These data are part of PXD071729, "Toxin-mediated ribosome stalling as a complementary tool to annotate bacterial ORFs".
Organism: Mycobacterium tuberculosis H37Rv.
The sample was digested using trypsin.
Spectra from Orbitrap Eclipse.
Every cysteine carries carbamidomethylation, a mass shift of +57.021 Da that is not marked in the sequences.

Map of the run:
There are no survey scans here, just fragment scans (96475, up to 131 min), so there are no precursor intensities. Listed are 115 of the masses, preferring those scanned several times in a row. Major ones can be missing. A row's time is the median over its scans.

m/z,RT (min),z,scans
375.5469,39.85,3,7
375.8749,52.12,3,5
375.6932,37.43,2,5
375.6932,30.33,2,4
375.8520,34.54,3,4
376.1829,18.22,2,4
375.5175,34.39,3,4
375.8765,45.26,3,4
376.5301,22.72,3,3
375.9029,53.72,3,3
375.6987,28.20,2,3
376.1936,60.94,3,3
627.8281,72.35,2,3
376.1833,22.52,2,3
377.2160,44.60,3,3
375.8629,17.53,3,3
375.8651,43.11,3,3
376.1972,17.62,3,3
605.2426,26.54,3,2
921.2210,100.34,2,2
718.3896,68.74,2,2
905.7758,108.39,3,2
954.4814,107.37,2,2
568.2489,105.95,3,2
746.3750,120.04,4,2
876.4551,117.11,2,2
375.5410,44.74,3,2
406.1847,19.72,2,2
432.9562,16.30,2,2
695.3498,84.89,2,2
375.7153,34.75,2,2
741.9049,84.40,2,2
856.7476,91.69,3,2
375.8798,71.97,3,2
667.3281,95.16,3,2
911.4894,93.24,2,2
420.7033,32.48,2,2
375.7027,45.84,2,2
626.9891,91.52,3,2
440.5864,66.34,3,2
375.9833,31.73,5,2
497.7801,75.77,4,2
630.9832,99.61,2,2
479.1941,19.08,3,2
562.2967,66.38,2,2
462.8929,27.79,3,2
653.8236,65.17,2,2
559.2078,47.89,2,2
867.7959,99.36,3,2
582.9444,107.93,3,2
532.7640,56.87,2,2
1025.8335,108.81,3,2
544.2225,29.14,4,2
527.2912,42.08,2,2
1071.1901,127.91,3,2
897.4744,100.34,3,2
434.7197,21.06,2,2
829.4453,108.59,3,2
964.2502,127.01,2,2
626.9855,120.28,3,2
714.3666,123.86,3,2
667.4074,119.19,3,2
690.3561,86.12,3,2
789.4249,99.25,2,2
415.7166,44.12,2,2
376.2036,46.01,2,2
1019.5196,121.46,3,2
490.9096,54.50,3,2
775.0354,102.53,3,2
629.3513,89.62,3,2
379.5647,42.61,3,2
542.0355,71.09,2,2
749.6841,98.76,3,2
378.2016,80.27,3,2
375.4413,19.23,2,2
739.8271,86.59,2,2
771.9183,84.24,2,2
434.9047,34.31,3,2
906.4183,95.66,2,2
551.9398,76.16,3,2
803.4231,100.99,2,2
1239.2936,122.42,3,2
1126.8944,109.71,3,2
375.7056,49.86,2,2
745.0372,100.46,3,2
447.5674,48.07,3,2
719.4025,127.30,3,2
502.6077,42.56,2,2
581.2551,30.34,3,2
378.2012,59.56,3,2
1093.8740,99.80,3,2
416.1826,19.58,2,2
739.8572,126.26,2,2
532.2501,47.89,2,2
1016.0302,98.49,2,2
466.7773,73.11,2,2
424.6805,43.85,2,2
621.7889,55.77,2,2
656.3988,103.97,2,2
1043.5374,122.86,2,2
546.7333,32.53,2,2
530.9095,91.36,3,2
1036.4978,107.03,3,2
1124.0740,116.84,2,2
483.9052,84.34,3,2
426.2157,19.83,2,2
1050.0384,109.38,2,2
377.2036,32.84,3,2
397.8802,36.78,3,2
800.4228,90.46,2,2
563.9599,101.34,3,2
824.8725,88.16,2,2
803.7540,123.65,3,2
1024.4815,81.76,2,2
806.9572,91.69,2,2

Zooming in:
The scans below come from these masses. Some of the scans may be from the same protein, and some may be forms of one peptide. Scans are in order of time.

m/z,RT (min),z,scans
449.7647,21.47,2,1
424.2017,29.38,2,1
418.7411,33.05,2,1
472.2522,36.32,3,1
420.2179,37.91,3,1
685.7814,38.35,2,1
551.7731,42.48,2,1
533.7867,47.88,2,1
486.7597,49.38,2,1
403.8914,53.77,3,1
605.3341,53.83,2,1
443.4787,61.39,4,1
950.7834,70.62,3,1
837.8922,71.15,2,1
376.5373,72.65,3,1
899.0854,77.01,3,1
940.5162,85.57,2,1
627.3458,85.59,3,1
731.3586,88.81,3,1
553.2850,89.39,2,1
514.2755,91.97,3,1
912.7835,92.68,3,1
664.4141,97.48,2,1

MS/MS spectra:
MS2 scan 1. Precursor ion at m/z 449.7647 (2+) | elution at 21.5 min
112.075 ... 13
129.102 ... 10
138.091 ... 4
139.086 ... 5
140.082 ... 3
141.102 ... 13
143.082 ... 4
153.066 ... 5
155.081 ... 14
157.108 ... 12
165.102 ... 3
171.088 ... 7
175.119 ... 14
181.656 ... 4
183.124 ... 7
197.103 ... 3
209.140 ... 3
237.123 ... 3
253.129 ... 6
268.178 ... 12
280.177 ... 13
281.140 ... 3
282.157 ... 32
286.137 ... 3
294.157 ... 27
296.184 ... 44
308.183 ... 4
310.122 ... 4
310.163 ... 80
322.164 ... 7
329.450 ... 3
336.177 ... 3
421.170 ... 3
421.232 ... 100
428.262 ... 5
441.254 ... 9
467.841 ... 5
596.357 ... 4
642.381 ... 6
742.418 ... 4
Proposed sequence: RLASPAQR
Assignment confidence: likely, 80%
From: Uncharacterized protein Rv1148c (Rv1148c, P9WM55) (or a close relative), if the peptide is right
Peaks accounted for: 157.108: y1-H2O; 175.119: y1; 428.262: b4; 441.254: parent-NH3 2+; 596.357: b6; 742.418: y7

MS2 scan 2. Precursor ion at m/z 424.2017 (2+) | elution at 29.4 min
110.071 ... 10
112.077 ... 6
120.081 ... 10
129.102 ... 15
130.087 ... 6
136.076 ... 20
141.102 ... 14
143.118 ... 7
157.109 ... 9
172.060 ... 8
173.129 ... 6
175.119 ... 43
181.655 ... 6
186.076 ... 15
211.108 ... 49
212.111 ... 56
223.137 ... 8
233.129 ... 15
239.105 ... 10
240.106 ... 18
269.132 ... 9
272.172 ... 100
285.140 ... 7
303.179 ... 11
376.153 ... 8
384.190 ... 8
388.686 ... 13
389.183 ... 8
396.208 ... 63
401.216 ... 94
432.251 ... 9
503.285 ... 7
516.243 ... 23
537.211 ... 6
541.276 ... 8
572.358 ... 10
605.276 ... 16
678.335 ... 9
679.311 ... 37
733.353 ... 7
Proposed sequence: APYDPER
Assignment confidence: near certain, 99%
From: Probable 1,4-alpha-glucan branching enzyme Rv3031 (Rv3031, P9WQ27)
Peaks accounted for: 136.076: imm. Y; 141.102: a2; 157.109: y1-H2O; 175.119: y1; 376.153: int. PYD; 384.190: y3-NH3; 388.686: y6 2+; 401.216: y3; 516.243: y4; 679.311: y5

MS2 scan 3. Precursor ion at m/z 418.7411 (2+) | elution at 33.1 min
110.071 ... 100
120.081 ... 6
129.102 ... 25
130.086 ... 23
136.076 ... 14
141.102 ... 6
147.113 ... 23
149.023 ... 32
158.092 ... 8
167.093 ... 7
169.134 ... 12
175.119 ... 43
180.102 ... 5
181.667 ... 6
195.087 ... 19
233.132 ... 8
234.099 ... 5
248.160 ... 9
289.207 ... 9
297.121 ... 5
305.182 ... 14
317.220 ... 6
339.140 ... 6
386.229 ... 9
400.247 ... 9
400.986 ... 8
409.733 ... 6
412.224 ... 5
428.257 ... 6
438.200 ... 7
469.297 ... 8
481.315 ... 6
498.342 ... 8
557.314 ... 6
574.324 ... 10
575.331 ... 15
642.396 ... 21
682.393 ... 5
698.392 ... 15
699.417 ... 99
Proposed sequence: HGGSPLLR
Assignment confidence: near certain, 99%
From: Probable 1,4-alpha-glucan branching enzyme Rv3031 (Rv3031, P9WQ27)
Peaks accounted for: 110.071: imm. H; 158.092: y1-NH3; 167.093: a2; 175.119: y1; 195.087: b2; 234.099: b3-H2O; 339.140: b4; 409.733: parent-H2O 2+; 481.315: y4-NH3; 498.342: y4; 642.396: y6; 682.393: y7-NH3; 699.417: y7

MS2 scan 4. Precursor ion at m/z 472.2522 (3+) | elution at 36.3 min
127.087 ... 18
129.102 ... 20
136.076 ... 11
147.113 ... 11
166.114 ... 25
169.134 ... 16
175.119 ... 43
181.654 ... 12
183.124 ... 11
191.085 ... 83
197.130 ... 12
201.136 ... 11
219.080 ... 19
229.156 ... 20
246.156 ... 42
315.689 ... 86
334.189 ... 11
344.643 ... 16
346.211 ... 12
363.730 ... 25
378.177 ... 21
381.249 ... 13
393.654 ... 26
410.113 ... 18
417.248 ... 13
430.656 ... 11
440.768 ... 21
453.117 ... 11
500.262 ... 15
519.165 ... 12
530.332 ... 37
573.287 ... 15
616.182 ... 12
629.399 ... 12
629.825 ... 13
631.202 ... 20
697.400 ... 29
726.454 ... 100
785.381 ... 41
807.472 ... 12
Proposed sequence: RIAEAEDLGERR
Assignment confidence: very likely, 90%
From: Uncharacterized protein Rv1148c (Rv1148c, P9WM55) (or a close relative)
Peaks accounted for: 127.087: b2-NH3 2+; 166.114: y2 2+; 175.119: y1; 315.689: y5 2+; 500.262: y4-NH3; 573.287: y10 2+; 629.825: y11 2+; 785.381: b7
Probable second peptide in the scan: M(ox)APVLAAQK (2+, m/z 472.77): 147.113: y1; 219.080: b2; 346.211: y3; 417.248: y4; 530.332: y5; 629.399: y6; 726.454: y7

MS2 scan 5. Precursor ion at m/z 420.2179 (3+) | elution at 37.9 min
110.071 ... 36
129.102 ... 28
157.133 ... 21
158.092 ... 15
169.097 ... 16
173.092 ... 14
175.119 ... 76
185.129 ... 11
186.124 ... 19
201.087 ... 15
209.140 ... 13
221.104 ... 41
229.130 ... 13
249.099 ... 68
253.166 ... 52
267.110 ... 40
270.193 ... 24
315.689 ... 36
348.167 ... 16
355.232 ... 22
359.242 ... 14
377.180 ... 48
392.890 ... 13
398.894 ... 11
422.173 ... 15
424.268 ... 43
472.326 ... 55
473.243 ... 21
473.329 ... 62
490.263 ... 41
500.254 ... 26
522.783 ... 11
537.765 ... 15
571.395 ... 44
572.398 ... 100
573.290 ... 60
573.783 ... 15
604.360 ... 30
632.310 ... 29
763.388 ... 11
Against scan 4, the neutral mass is about 156.10 Da lighter. The peaks in common include scan 4's y1, y5 2+ and y10 2+.
Proposed sequence: IAEAEDLGERR
Assignment confidence: near certain, 99%
From: Uncharacterized protein Rv1148c (Rv1148c, P9WM55) (or a close relative)
Peaks accounted for: 157.133: a2; 158.092: y1-NH3; 175.119: y1; 185.129: b2; 315.689: y5 2+; 473.243: y8 2+; 500.254: y4-NH3; 537.765: y9 2+; 573.290: y10 2+

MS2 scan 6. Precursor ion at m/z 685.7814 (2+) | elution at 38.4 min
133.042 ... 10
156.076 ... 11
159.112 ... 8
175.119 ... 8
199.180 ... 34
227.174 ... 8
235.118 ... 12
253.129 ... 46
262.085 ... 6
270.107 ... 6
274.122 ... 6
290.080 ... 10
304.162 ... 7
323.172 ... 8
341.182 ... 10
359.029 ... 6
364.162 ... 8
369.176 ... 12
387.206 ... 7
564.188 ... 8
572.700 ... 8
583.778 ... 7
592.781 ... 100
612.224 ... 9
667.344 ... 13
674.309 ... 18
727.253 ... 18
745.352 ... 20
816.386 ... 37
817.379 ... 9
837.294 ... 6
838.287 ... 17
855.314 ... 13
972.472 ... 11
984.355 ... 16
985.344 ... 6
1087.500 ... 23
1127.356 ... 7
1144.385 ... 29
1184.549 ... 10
Proposed sequence: ILCEQDDDEPH
Assignment confidence: near certain, 99%
From: Uncharacterized protein Rv1148c (Rv1148c, P9WM55) (or a close relative)
Peaks accounted for: 133.042: imm. C(cam); 156.076: y1; 199.180: a2; 227.174: b2; 235.118: y2-H2O; 253.129: y2; 262.085: int. CE-CO; 274.122: int. LC; 290.080: int. CE; 364.162: y3-H2O; 387.206: b3; 564.188: y9-NH3 2+; 572.700: y9 2+; 612.224: y5; 727.253: y6; 837.294: y7-H2O; 838.287: y7-NH3; 855.314: y7; 984.355: y8; 1127.356: y9-NH3; 1144.385: y9

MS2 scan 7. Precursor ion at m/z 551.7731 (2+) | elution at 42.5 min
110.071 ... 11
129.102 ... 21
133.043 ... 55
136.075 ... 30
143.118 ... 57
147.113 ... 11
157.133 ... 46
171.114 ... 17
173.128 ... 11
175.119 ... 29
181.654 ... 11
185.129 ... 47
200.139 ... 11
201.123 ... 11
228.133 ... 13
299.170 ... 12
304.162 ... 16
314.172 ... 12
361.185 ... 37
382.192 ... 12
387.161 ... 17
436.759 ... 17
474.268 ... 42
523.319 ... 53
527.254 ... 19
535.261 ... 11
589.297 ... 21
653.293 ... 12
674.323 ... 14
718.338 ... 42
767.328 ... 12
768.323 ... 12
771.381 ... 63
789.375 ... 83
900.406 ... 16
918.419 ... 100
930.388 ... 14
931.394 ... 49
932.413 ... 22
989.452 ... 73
Proposed sequence: IAEAEDLGER
Assignment confidence: near certain, 99%
From: Uncharacterized protein Rv1148c (Rv1148c, P9WM55) (or a close relative)
Peaks accounted for: 143.118: int. LG-CO; 157.133: a2; 171.114: int. LG; 175.119: y1; 185.129: b2; 304.162: y2; 314.172: b3; 361.185: y3; 474.268: y4; 589.297: y5; 718.338: y6; 789.375: y7; 900.406: y8-H2O; 918.419: y8; 989.452: y9

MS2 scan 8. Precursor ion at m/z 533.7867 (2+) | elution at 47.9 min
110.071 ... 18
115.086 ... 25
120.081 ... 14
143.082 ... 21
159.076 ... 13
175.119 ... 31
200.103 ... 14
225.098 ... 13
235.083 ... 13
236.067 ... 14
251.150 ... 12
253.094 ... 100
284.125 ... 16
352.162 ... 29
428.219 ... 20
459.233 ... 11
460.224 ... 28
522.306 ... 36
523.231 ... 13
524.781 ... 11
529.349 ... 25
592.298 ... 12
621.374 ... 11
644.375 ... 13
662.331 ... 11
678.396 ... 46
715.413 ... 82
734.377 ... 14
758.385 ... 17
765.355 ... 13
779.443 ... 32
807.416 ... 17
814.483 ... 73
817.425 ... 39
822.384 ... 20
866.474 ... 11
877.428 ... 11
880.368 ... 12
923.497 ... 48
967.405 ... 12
Proposed sequence: DHVADQILR
Assignment confidence: near certain, 99%
From: Probable 1,4-alpha-glucan branching enzyme Rv3031 (Rv3031, P9WQ27)
Peaks accounted for: 110.071: imm. H; 175.119: y1; 225.098: a2; 235.083: b2-H2O; 253.094: b2; 352.162: b3; 524.781: parent-H2O 2+; 529.349: y4; 644.375: y5; 715.413: y6; 814.483: y7

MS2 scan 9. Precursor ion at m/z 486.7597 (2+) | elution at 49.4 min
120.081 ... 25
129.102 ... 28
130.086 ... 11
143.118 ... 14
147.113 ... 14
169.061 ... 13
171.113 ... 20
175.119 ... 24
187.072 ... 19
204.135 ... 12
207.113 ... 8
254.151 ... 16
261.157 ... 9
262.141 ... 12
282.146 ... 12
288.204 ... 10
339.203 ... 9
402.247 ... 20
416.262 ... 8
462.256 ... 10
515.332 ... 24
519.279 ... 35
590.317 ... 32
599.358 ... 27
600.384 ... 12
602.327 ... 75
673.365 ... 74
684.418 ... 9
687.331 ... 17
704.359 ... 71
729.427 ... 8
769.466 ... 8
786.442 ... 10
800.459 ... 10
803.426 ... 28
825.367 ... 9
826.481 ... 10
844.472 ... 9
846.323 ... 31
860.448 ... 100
Proposed sequence: EGLADAQLR
Assignment confidence: near certain, 99%
From: Probable 1,4-alpha-glucan branching enzyme Rv3031 (Rv3031, P9WQ27)
Peaks accounted for: 169.061: b2-H2O; 175.119: y1; 187.072: b2; 282.146: b3-H2O; 288.204: y2; 416.262: y3; 602.327: y5; 673.365: y6; 786.442: y7
Probable second peptide in the scan: IGVNAGSLDK (2+, m/z 487.27): 147.113: y1; 171.113: b2; 262.141: y2; 462.256: y4; 519.279: y5; 590.317: y6; 704.359: y7; 803.426: y8; 860.448: y9

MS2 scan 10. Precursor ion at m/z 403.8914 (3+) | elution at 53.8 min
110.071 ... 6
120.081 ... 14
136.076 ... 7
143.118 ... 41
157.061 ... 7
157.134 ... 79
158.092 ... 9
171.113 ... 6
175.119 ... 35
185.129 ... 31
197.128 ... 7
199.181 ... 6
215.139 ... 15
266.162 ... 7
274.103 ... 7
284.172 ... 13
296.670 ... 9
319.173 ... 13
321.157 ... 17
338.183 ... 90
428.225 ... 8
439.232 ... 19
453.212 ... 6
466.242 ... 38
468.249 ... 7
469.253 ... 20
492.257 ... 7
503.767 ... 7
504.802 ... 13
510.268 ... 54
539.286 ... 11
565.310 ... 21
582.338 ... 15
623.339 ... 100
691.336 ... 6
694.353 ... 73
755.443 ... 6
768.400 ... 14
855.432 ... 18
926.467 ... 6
Proposed sequence: GLLASGELGQHK
Assignment confidence: near certain, 99%
From: Uncharacterized protein Rv1148c (Rv1148c, P9WM55) (or a close relative)
Peaks accounted for: 110.071: imm. H; 143.118: a2; 171.113: b2; 266.162: y2-H2O; 274.103: int. SGE; 284.172: y2; 428.225: y8 2+; 469.253: y4; 565.310: y5-NH3; 582.338: y5; 694.353: y6-NH3; 768.400: y7; 855.432: y8; 926.467: y9

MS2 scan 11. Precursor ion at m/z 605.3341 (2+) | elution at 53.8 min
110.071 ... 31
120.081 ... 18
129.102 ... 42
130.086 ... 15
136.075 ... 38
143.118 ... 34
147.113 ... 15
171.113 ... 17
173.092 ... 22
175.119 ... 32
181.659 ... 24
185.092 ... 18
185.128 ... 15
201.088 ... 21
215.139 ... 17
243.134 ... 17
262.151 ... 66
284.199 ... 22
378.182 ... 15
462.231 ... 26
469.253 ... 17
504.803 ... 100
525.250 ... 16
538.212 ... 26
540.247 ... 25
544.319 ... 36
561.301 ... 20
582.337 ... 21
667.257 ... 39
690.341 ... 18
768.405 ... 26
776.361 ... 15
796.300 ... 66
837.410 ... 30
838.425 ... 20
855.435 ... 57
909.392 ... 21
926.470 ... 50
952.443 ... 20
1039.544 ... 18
The same neutral mass as scan 10, at another charge and at about the same time. Shared peaks include that scan's b2, y4, y5, y7, y8 and y9.
Proposed sequence: GLLASGELGQHK
Assignment confidence: near certain, 99%
From: Uncharacterized protein Rv1148c (Rv1148c, P9WM55) (or a close relative)
Peaks accounted for: 110.071: imm. H; 129.102: y1-H2O; 130.086: y1-NH3; 143.118: a2; 147.113: y1; 171.113: b2; 284.199: b3; 469.253: y4; 582.337: y5; 768.405: y7; 855.435: y8; 926.470: y9
Probable second peptide in the scan: CPDFEVAESR (2+, m/z 605.26): 175.119: y1; 262.151: y2; 462.231: y4; 561.301: y5; 690.341: y6; 837.410: y7; 952.443: y8

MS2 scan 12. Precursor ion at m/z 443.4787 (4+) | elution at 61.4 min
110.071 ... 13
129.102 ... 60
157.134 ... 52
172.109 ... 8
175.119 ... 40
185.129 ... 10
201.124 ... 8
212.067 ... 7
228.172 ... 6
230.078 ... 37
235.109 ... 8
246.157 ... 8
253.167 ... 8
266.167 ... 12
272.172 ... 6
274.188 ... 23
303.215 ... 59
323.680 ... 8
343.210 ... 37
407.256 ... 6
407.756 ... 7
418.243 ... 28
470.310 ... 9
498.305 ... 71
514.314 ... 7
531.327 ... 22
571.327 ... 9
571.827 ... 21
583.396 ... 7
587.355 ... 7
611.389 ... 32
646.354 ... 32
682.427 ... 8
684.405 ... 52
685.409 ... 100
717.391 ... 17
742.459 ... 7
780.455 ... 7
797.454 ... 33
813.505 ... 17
Proposed sequence: DFHTYDHLTGLKPAR
Assignment confidence: very likely, 90%
From: Probable 1,4-alpha-glucan branching enzyme Rv3031 (Rv3031, P9WQ27)
Peaks accounted for: 110.071: imm. H; 172.109: y3 2+; 175.119: y1; 235.109: a2; 246.157: y2; 343.210: y3; 742.459: y7

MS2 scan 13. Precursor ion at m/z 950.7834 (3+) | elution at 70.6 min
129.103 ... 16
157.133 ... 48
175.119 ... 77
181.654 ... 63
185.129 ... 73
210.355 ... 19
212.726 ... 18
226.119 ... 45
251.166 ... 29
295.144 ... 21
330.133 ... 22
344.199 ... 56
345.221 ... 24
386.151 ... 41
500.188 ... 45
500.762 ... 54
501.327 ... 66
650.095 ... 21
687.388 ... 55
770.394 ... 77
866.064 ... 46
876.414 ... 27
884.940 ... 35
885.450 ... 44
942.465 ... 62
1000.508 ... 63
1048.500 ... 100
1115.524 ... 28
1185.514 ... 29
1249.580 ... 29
Proposed sequence: LAAPGACNPDDQTPLVDDTPDADAVRR
Assignment confidence: very likely, 90%
From: Uncharacterized protein Rv1148c (Rv1148c, P9WM55)
Peaks accounted for: 157.133: a2; 175.119: y1; 185.129: b2; 226.119: int. APG; 251.166: y4 2+; 344.199: y6 2+; 386.151: int. PGAC; 500.762: y9 2+; 501.327: y4; 687.388: y6; 770.394: y14 2+; 884.940: y16 2+; 942.465: y17 2+; 1000.508: y9; 1048.500: y19 2+; 1249.580: y23 2+

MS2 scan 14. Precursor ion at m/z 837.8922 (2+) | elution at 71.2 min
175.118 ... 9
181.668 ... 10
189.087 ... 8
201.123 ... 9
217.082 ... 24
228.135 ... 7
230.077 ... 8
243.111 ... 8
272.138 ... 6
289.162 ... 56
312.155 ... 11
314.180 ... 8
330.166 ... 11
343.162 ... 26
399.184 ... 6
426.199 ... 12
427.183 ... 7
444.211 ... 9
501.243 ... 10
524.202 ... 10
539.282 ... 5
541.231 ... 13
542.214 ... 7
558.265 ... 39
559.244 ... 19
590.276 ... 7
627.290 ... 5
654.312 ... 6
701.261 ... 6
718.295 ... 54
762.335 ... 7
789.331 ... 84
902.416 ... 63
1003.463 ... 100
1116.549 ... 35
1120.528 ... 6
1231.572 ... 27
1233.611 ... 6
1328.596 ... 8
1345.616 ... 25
Proposed sequence: TDINDLTLACGPDNR
Assignment confidence: near certain, 99%
From: Uncharacterized protein Rv1148c (Rv1148c, P9WM55) (or a close relative)
Peaks accounted for: 175.118: y1; 189.087: a2; 217.082: b2; 228.135: int. IN; 230.077: int. ND; 272.138: y2-NH3; 289.162: y2; 312.155: b3-H2O; 330.166: b3; 343.162: int. DIN; 426.199: b4-H2O; 427.183: b4-NH3; 444.211: b4; 501.243: y4; 541.231: b5-H2O; 542.214: b5-NH3; 558.265: y5; 654.312: b6-H2O; 701.261: y6-NH3; 718.295: y6; 789.331: y7; 902.416: y8; 1003.463: y9; 1116.549: y10; 1231.572: y11; 1328.596: y12-NH3; 1345.616: y12

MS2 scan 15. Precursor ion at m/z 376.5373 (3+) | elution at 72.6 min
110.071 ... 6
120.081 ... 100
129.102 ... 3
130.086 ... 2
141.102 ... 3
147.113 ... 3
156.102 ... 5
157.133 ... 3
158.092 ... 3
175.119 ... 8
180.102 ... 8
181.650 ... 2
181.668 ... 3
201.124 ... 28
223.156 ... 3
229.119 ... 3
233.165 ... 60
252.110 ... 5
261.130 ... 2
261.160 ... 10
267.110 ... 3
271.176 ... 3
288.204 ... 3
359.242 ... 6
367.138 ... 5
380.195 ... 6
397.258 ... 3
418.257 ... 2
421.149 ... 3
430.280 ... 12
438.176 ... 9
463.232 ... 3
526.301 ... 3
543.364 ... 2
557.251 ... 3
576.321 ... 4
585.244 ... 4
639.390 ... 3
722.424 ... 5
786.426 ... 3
Proposed sequence: NHDAFLAALR
Assignment confidence: near certain, 99%
From: Uncharacterized protein Rv1148c (Rv1148c, P9WM55) (or a close relative)
Peaks accounted for: 110.071: imm. H; 120.081: imm. F; 158.092: y1-NH3; 175.119: y1; 233.165: int. FL-CO; 252.110: b2; 261.160: int. FL; 271.176: y2-NH3; 288.204: y2; 359.242: y3; 367.138: b3; 421.149: b4-NH3; 430.280: y4; 438.176: b4; 543.364: y5; 557.251: a5; 585.244: b5

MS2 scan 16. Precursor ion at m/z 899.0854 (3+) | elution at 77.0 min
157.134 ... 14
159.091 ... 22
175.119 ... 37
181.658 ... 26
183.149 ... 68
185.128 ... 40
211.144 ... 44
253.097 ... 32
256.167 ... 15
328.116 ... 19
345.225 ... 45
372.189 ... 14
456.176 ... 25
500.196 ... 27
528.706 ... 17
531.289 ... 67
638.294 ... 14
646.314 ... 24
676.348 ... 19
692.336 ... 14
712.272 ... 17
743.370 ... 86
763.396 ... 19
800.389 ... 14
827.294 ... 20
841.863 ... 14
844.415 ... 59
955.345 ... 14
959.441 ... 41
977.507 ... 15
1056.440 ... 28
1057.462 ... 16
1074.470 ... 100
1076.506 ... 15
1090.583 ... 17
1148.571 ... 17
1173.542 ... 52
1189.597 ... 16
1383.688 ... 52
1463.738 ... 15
Proposed sequence: LAAPGACNPDDQTPLVDDTPDADAVR at M+1
Assignment confidence: very likely, 90%
From: Uncharacterized protein Rv1148c (Rv1148c, P9WM55)
Peaks accounted for: 157.134: a2; 175.119: y1; 183.149: int. PL-CO; 185.128: b2; 211.144: int. PL; 256.167: b3; 328.116: int. PDD; 345.225: y3; 372.189: y7 2+; 456.176: int. PDDQ; 500.196: int. PGACN; 531.289: y5; 646.314: y6; 692.336: y13 2+; 743.370: y7; 844.415: y8; 959.441: y9; 1074.470: y10; 1173.542: y11; 1383.688: y13

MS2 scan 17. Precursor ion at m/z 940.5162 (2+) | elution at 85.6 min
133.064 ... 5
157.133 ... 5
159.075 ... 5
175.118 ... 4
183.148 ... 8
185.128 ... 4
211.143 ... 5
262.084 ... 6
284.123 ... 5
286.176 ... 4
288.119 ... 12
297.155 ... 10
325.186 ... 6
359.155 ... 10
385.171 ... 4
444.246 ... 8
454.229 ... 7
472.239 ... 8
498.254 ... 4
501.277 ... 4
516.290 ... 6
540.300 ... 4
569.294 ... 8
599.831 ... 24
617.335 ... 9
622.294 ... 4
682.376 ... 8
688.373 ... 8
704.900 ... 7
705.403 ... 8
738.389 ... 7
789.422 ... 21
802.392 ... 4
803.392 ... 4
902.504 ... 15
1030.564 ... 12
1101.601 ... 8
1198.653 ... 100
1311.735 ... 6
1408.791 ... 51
Proposed sequence: ALTGEPLPAQLTATAAAQR
Assignment confidence: near certain, 99%
From: Uncharacterized protein Rv1148c (Rv1148c, P9WM55) (or a close relative)
Peaks accounted for: 157.133: a2; 159.075: int. TG; 175.118: y1; 183.148: int. PL-CO; 185.128: b2; 211.143: int. PL; 284.123: int. GEP; 286.176: b3; 288.119: int. TGE; 297.155: int. PAQ; 325.186: b4-H2O; 385.171: int. TGEP; 444.246: a5; 454.229: b5-H2O; 472.239: b5; 516.290: y5; 569.294: b6; 599.831: y12 2+; 617.335: y6; 682.376: b7; 688.373: y7; 704.900: y14 2+; 705.403: y14 2+ M+1; 789.422: y8; 902.504: y9; 1030.564: y10; 1101.601: y11; 1198.653: y12; 1311.735: y13; 1408.791: y14

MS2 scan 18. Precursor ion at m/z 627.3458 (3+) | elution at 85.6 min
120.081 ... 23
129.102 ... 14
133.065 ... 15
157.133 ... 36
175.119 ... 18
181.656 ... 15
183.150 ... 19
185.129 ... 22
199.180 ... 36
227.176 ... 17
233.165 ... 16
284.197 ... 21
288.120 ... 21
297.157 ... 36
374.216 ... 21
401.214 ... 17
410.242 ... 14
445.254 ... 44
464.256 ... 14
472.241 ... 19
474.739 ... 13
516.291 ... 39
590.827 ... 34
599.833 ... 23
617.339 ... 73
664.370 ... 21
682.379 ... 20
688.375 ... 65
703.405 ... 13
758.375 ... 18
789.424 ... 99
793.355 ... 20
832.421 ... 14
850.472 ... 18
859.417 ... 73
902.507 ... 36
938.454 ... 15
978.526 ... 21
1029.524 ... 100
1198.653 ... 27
Same neutral mass as scan 17, in a different charge state and at about the same time. Recurring here: scan 17's y1, y5, y6, y7, y8, y9, y12 and y12 2+.
Proposed sequence: ALTGEPLPAQLTATAAAQR
Assignment confidence: near certain, 99%
From: Uncharacterized protein Rv1148c (Rv1148c, P9WM55) (or a close relative)
Peaks accounted for: 157.133: a2; 175.119: y1; 185.129: b2; 288.120: int. TGE; 297.157: int. PAQ; 374.216: y3; 410.242: int. LPAQ; 445.254: y4; 472.241: b5; 516.291: y5; 590.827: y12-H2O 2+; 599.833: y12 2+; 617.339: y6; 664.370: b7-H2O; 682.379: b7; 688.375: y7; 789.424: y8; 850.472: b9; 902.507: y9; 978.526: b10; 1198.653: y12

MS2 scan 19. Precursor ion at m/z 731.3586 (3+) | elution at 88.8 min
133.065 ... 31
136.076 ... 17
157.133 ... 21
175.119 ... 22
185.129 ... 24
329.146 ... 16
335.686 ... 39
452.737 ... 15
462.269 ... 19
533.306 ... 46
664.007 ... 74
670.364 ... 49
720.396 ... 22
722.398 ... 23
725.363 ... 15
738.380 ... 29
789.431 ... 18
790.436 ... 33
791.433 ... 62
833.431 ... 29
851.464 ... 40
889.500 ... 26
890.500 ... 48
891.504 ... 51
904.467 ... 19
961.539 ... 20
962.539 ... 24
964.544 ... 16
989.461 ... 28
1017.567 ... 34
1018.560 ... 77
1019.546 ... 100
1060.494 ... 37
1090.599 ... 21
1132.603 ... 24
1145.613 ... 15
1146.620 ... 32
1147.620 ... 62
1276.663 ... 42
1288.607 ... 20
Proposed sequence: SDTREEISAALDAYHASLSR
Assignment confidence: very likely, 90%
From: Uncharacterized protein Rv1148c (Rv1148c, P9WM55) (or a close relative)
Peaks accounted for: 136.076: imm. Y; 175.119: y1; 335.686: y6 2+; 452.737: y8 2+; 462.269: y4; 533.306: y5; 664.007: y18 3+; 670.364: y6; 725.363: parent-H2O 3+; 833.431: y7; 904.467: y8; 989.461: b9; 1060.494: b10; 1288.607: b12

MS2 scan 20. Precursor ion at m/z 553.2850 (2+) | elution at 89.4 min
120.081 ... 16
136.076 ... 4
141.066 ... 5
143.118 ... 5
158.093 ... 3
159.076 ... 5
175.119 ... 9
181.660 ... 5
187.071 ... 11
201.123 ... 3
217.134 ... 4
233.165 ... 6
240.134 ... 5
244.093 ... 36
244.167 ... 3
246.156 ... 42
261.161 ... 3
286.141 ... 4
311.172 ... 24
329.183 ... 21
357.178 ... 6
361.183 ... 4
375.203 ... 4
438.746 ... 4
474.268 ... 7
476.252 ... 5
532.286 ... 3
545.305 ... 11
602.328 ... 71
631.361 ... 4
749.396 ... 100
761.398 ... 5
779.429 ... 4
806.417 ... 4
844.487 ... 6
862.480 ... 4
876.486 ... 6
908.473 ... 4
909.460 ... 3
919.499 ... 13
Proposed sequence: ADGLFGALDAR
Assignment confidence: near certain, 99%
From: Probable 1,4-alpha-glucan branching enzyme Rv3031 (Rv3031, P9WQ27)
Peaks accounted for: 120.081: imm. F; 158.093: y1-NH3; 159.076: a2; 175.119: y1; 187.071: b2; 233.165: int. LF-CO; 244.093: b3; 246.156: y2; 261.161: int. LF; 286.141: int. DGL; 329.183: a4; 357.178: b4; 361.183: y3; 375.203: y7 2+; 474.268: y4; 545.305: y5; 602.328: y6; 749.396: y7; 862.480: y8; 919.499: y9

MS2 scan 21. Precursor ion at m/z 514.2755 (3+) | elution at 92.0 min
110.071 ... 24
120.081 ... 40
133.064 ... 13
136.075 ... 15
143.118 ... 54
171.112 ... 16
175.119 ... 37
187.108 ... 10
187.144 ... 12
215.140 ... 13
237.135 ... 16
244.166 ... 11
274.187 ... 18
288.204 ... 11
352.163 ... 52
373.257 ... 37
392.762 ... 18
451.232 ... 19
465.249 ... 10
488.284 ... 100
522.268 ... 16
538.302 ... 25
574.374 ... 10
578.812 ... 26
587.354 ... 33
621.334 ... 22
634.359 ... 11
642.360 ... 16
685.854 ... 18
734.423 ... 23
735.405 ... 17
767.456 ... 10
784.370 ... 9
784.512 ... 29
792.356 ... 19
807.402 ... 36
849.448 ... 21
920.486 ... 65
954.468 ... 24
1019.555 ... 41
Proposed sequence: AVDVHVADFVDVVR
Assignment confidence: near certain, 99%
From: Probable 1,4-alpha-glucan branching enzyme Rv3031 (Rv3031, P9WQ27)
Peaks accounted for: 110.071: imm. H; 120.081: imm. F; 143.118: a2; 171.112: b2; 175.119: y1; 237.135: int. VH; 274.187: y2; 352.163: int. DVH; 373.257: y3; 451.232: int. VDVH; 488.284: y4; 522.268: b5; 578.812: y10 2+; 587.354: y5; 621.334: b6; 685.854: y12 2+; 734.423: y6; 807.402: b8; 849.448: y7; 920.486: y8; 954.468: b9; 1019.555: y9

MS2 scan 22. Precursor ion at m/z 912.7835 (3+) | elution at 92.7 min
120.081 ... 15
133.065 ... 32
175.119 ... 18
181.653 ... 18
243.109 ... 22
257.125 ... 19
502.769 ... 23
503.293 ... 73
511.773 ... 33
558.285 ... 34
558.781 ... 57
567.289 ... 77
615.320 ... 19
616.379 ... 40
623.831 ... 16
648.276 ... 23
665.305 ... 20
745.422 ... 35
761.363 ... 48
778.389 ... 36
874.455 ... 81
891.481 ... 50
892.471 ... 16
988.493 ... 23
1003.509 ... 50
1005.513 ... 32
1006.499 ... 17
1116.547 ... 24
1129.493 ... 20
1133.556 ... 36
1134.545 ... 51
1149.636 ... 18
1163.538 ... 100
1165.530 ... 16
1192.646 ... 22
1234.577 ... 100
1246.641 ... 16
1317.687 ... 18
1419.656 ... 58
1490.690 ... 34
Proposed sequence: QGAAEHALINQLAGQACEEELGGTLR
Assignment confidence: near certain, 99%
From: Uncharacterized protein Rv1148c (Rv1148c, P9WM55) (or a close relative)
Peaks accounted for: 175.119: y1; 243.109: int. NQ; 257.125: b3; 503.293: y5; 558.285: b11-H2O 2+; 558.781: b11-NH3 2+; 567.289: b11 2+; 615.320: b12-NH3 2+; 616.379: y6; 623.831: b12 2+; 648.276: b7-NH3; 665.305: b7; 745.422: y7; 761.363: b8-NH3; 778.389: b8; 874.455: y8; 988.493: b10-NH3; 1003.509: y9; 1005.513: b10; 1116.547: b11-NH3; 1163.538: y10; 1234.577: y11; 1317.687: b13; 1419.656: y13; 1490.690: y14

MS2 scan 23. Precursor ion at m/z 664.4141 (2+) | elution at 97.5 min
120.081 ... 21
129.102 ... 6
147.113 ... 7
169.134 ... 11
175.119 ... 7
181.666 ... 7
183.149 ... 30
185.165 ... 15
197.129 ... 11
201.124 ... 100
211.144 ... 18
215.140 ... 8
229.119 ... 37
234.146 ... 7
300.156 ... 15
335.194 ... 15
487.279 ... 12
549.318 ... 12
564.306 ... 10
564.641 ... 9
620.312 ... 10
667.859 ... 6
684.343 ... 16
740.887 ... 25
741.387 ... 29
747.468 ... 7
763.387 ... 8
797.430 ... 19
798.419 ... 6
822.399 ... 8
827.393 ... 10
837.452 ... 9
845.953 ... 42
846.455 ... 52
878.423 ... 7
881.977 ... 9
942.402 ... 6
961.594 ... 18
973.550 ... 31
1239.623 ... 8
Proposed sequence: GLPVTIVVSTTLK
Assignment confidence: very likely, 90%
From: Uncharacterized protein Rv1148c (Rv1148c, P9WM55) (or a close relative)
Peaks accounted for: 129.102: y1-H2O; 147.113: y1; 549.318: y5; 747.468: y7; 961.594: y9

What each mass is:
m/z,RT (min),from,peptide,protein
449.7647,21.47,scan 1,RLASPAQR (uncertain),"Rv1148c (or a close relative), if the peptide is right"
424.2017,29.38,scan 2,APYDPER,Rv3031
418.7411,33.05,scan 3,HGGSPLLR,Rv3031
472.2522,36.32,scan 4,RIAEAEDLGERR,Rv1148c (or a close relative)
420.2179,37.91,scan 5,IAEAEDLGERR,Rv1148c (or a close relative)
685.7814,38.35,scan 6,ILCEQDDDEPH,Rv1148c (or a close relative)
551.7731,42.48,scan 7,IAEAEDLGER,Rv1148c (or a close relative)
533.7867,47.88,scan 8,DHVADQILR,Rv3031
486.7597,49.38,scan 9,EGLADAQLR,Rv3031
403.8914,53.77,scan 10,GLLASGELGQHK,Rv1148c (or a close relative)
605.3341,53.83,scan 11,GLLASGELGQHK,Rv1148c (or a close relative)
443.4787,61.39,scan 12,DFHTYDHLTGLKPAR,Rv3031
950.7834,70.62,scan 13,LAAPGACNPDDQTPLVDDTPDADAVRR,Rv1148c
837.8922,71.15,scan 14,TDINDLTLACGPDNR,Rv1148c (or a close relative)
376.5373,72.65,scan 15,NHDAFLAALR,Rv1148c (or a close relative)
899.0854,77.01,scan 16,LAAPGACNPDDQTPLVDDTPDADAVR at M+1,Rv1148c
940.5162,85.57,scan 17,ALTGEPLPAQLTATAAAQR,Rv1148c (or a close relative)
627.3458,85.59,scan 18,ALTGEPLPAQLTATAAAQR,Rv1148c (or a close relative)
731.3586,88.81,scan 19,SDTREEISAALDAYHASLSR,Rv1148c (or a close relative)
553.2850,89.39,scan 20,ADGLFGALDAR,Rv3031
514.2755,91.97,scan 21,AVDVHVADFVDVVR,Rv3031
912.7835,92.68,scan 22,QGAAEHALINQLAGQACEEELGGTLR,Rv1148c (or a close relative)
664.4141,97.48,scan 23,GLPVTIVVSTTLK,Rv1148c (or a close relative)

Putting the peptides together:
- Scans 2, 3, 8, 9, 12, 20 and 21: 7 peptides of Probable 1,4-alpha-glucan branching enzyme Rv3031 (Rv3031, P9WQ27). These scans cover residues 144-151, 185-193, 274-288, 300-306, 310-323, 445-453 and 512-522 of its 526 residues.
- Scans 4, 5, 6, 7, 10, 11, 13, 14, 15, 16, 17, 18, 19, 22 and 23: 13 peptides of Uncharacterized protein Rv1148c (Rv1148c, P9WM55). These scans cover residues 3-22, 50-75, 92-122, 229-255, 264-298, 390-404 and 444-454 of its 454 residues. 11 of the peptides could also come from a close relative. Scan 1 may belong here too.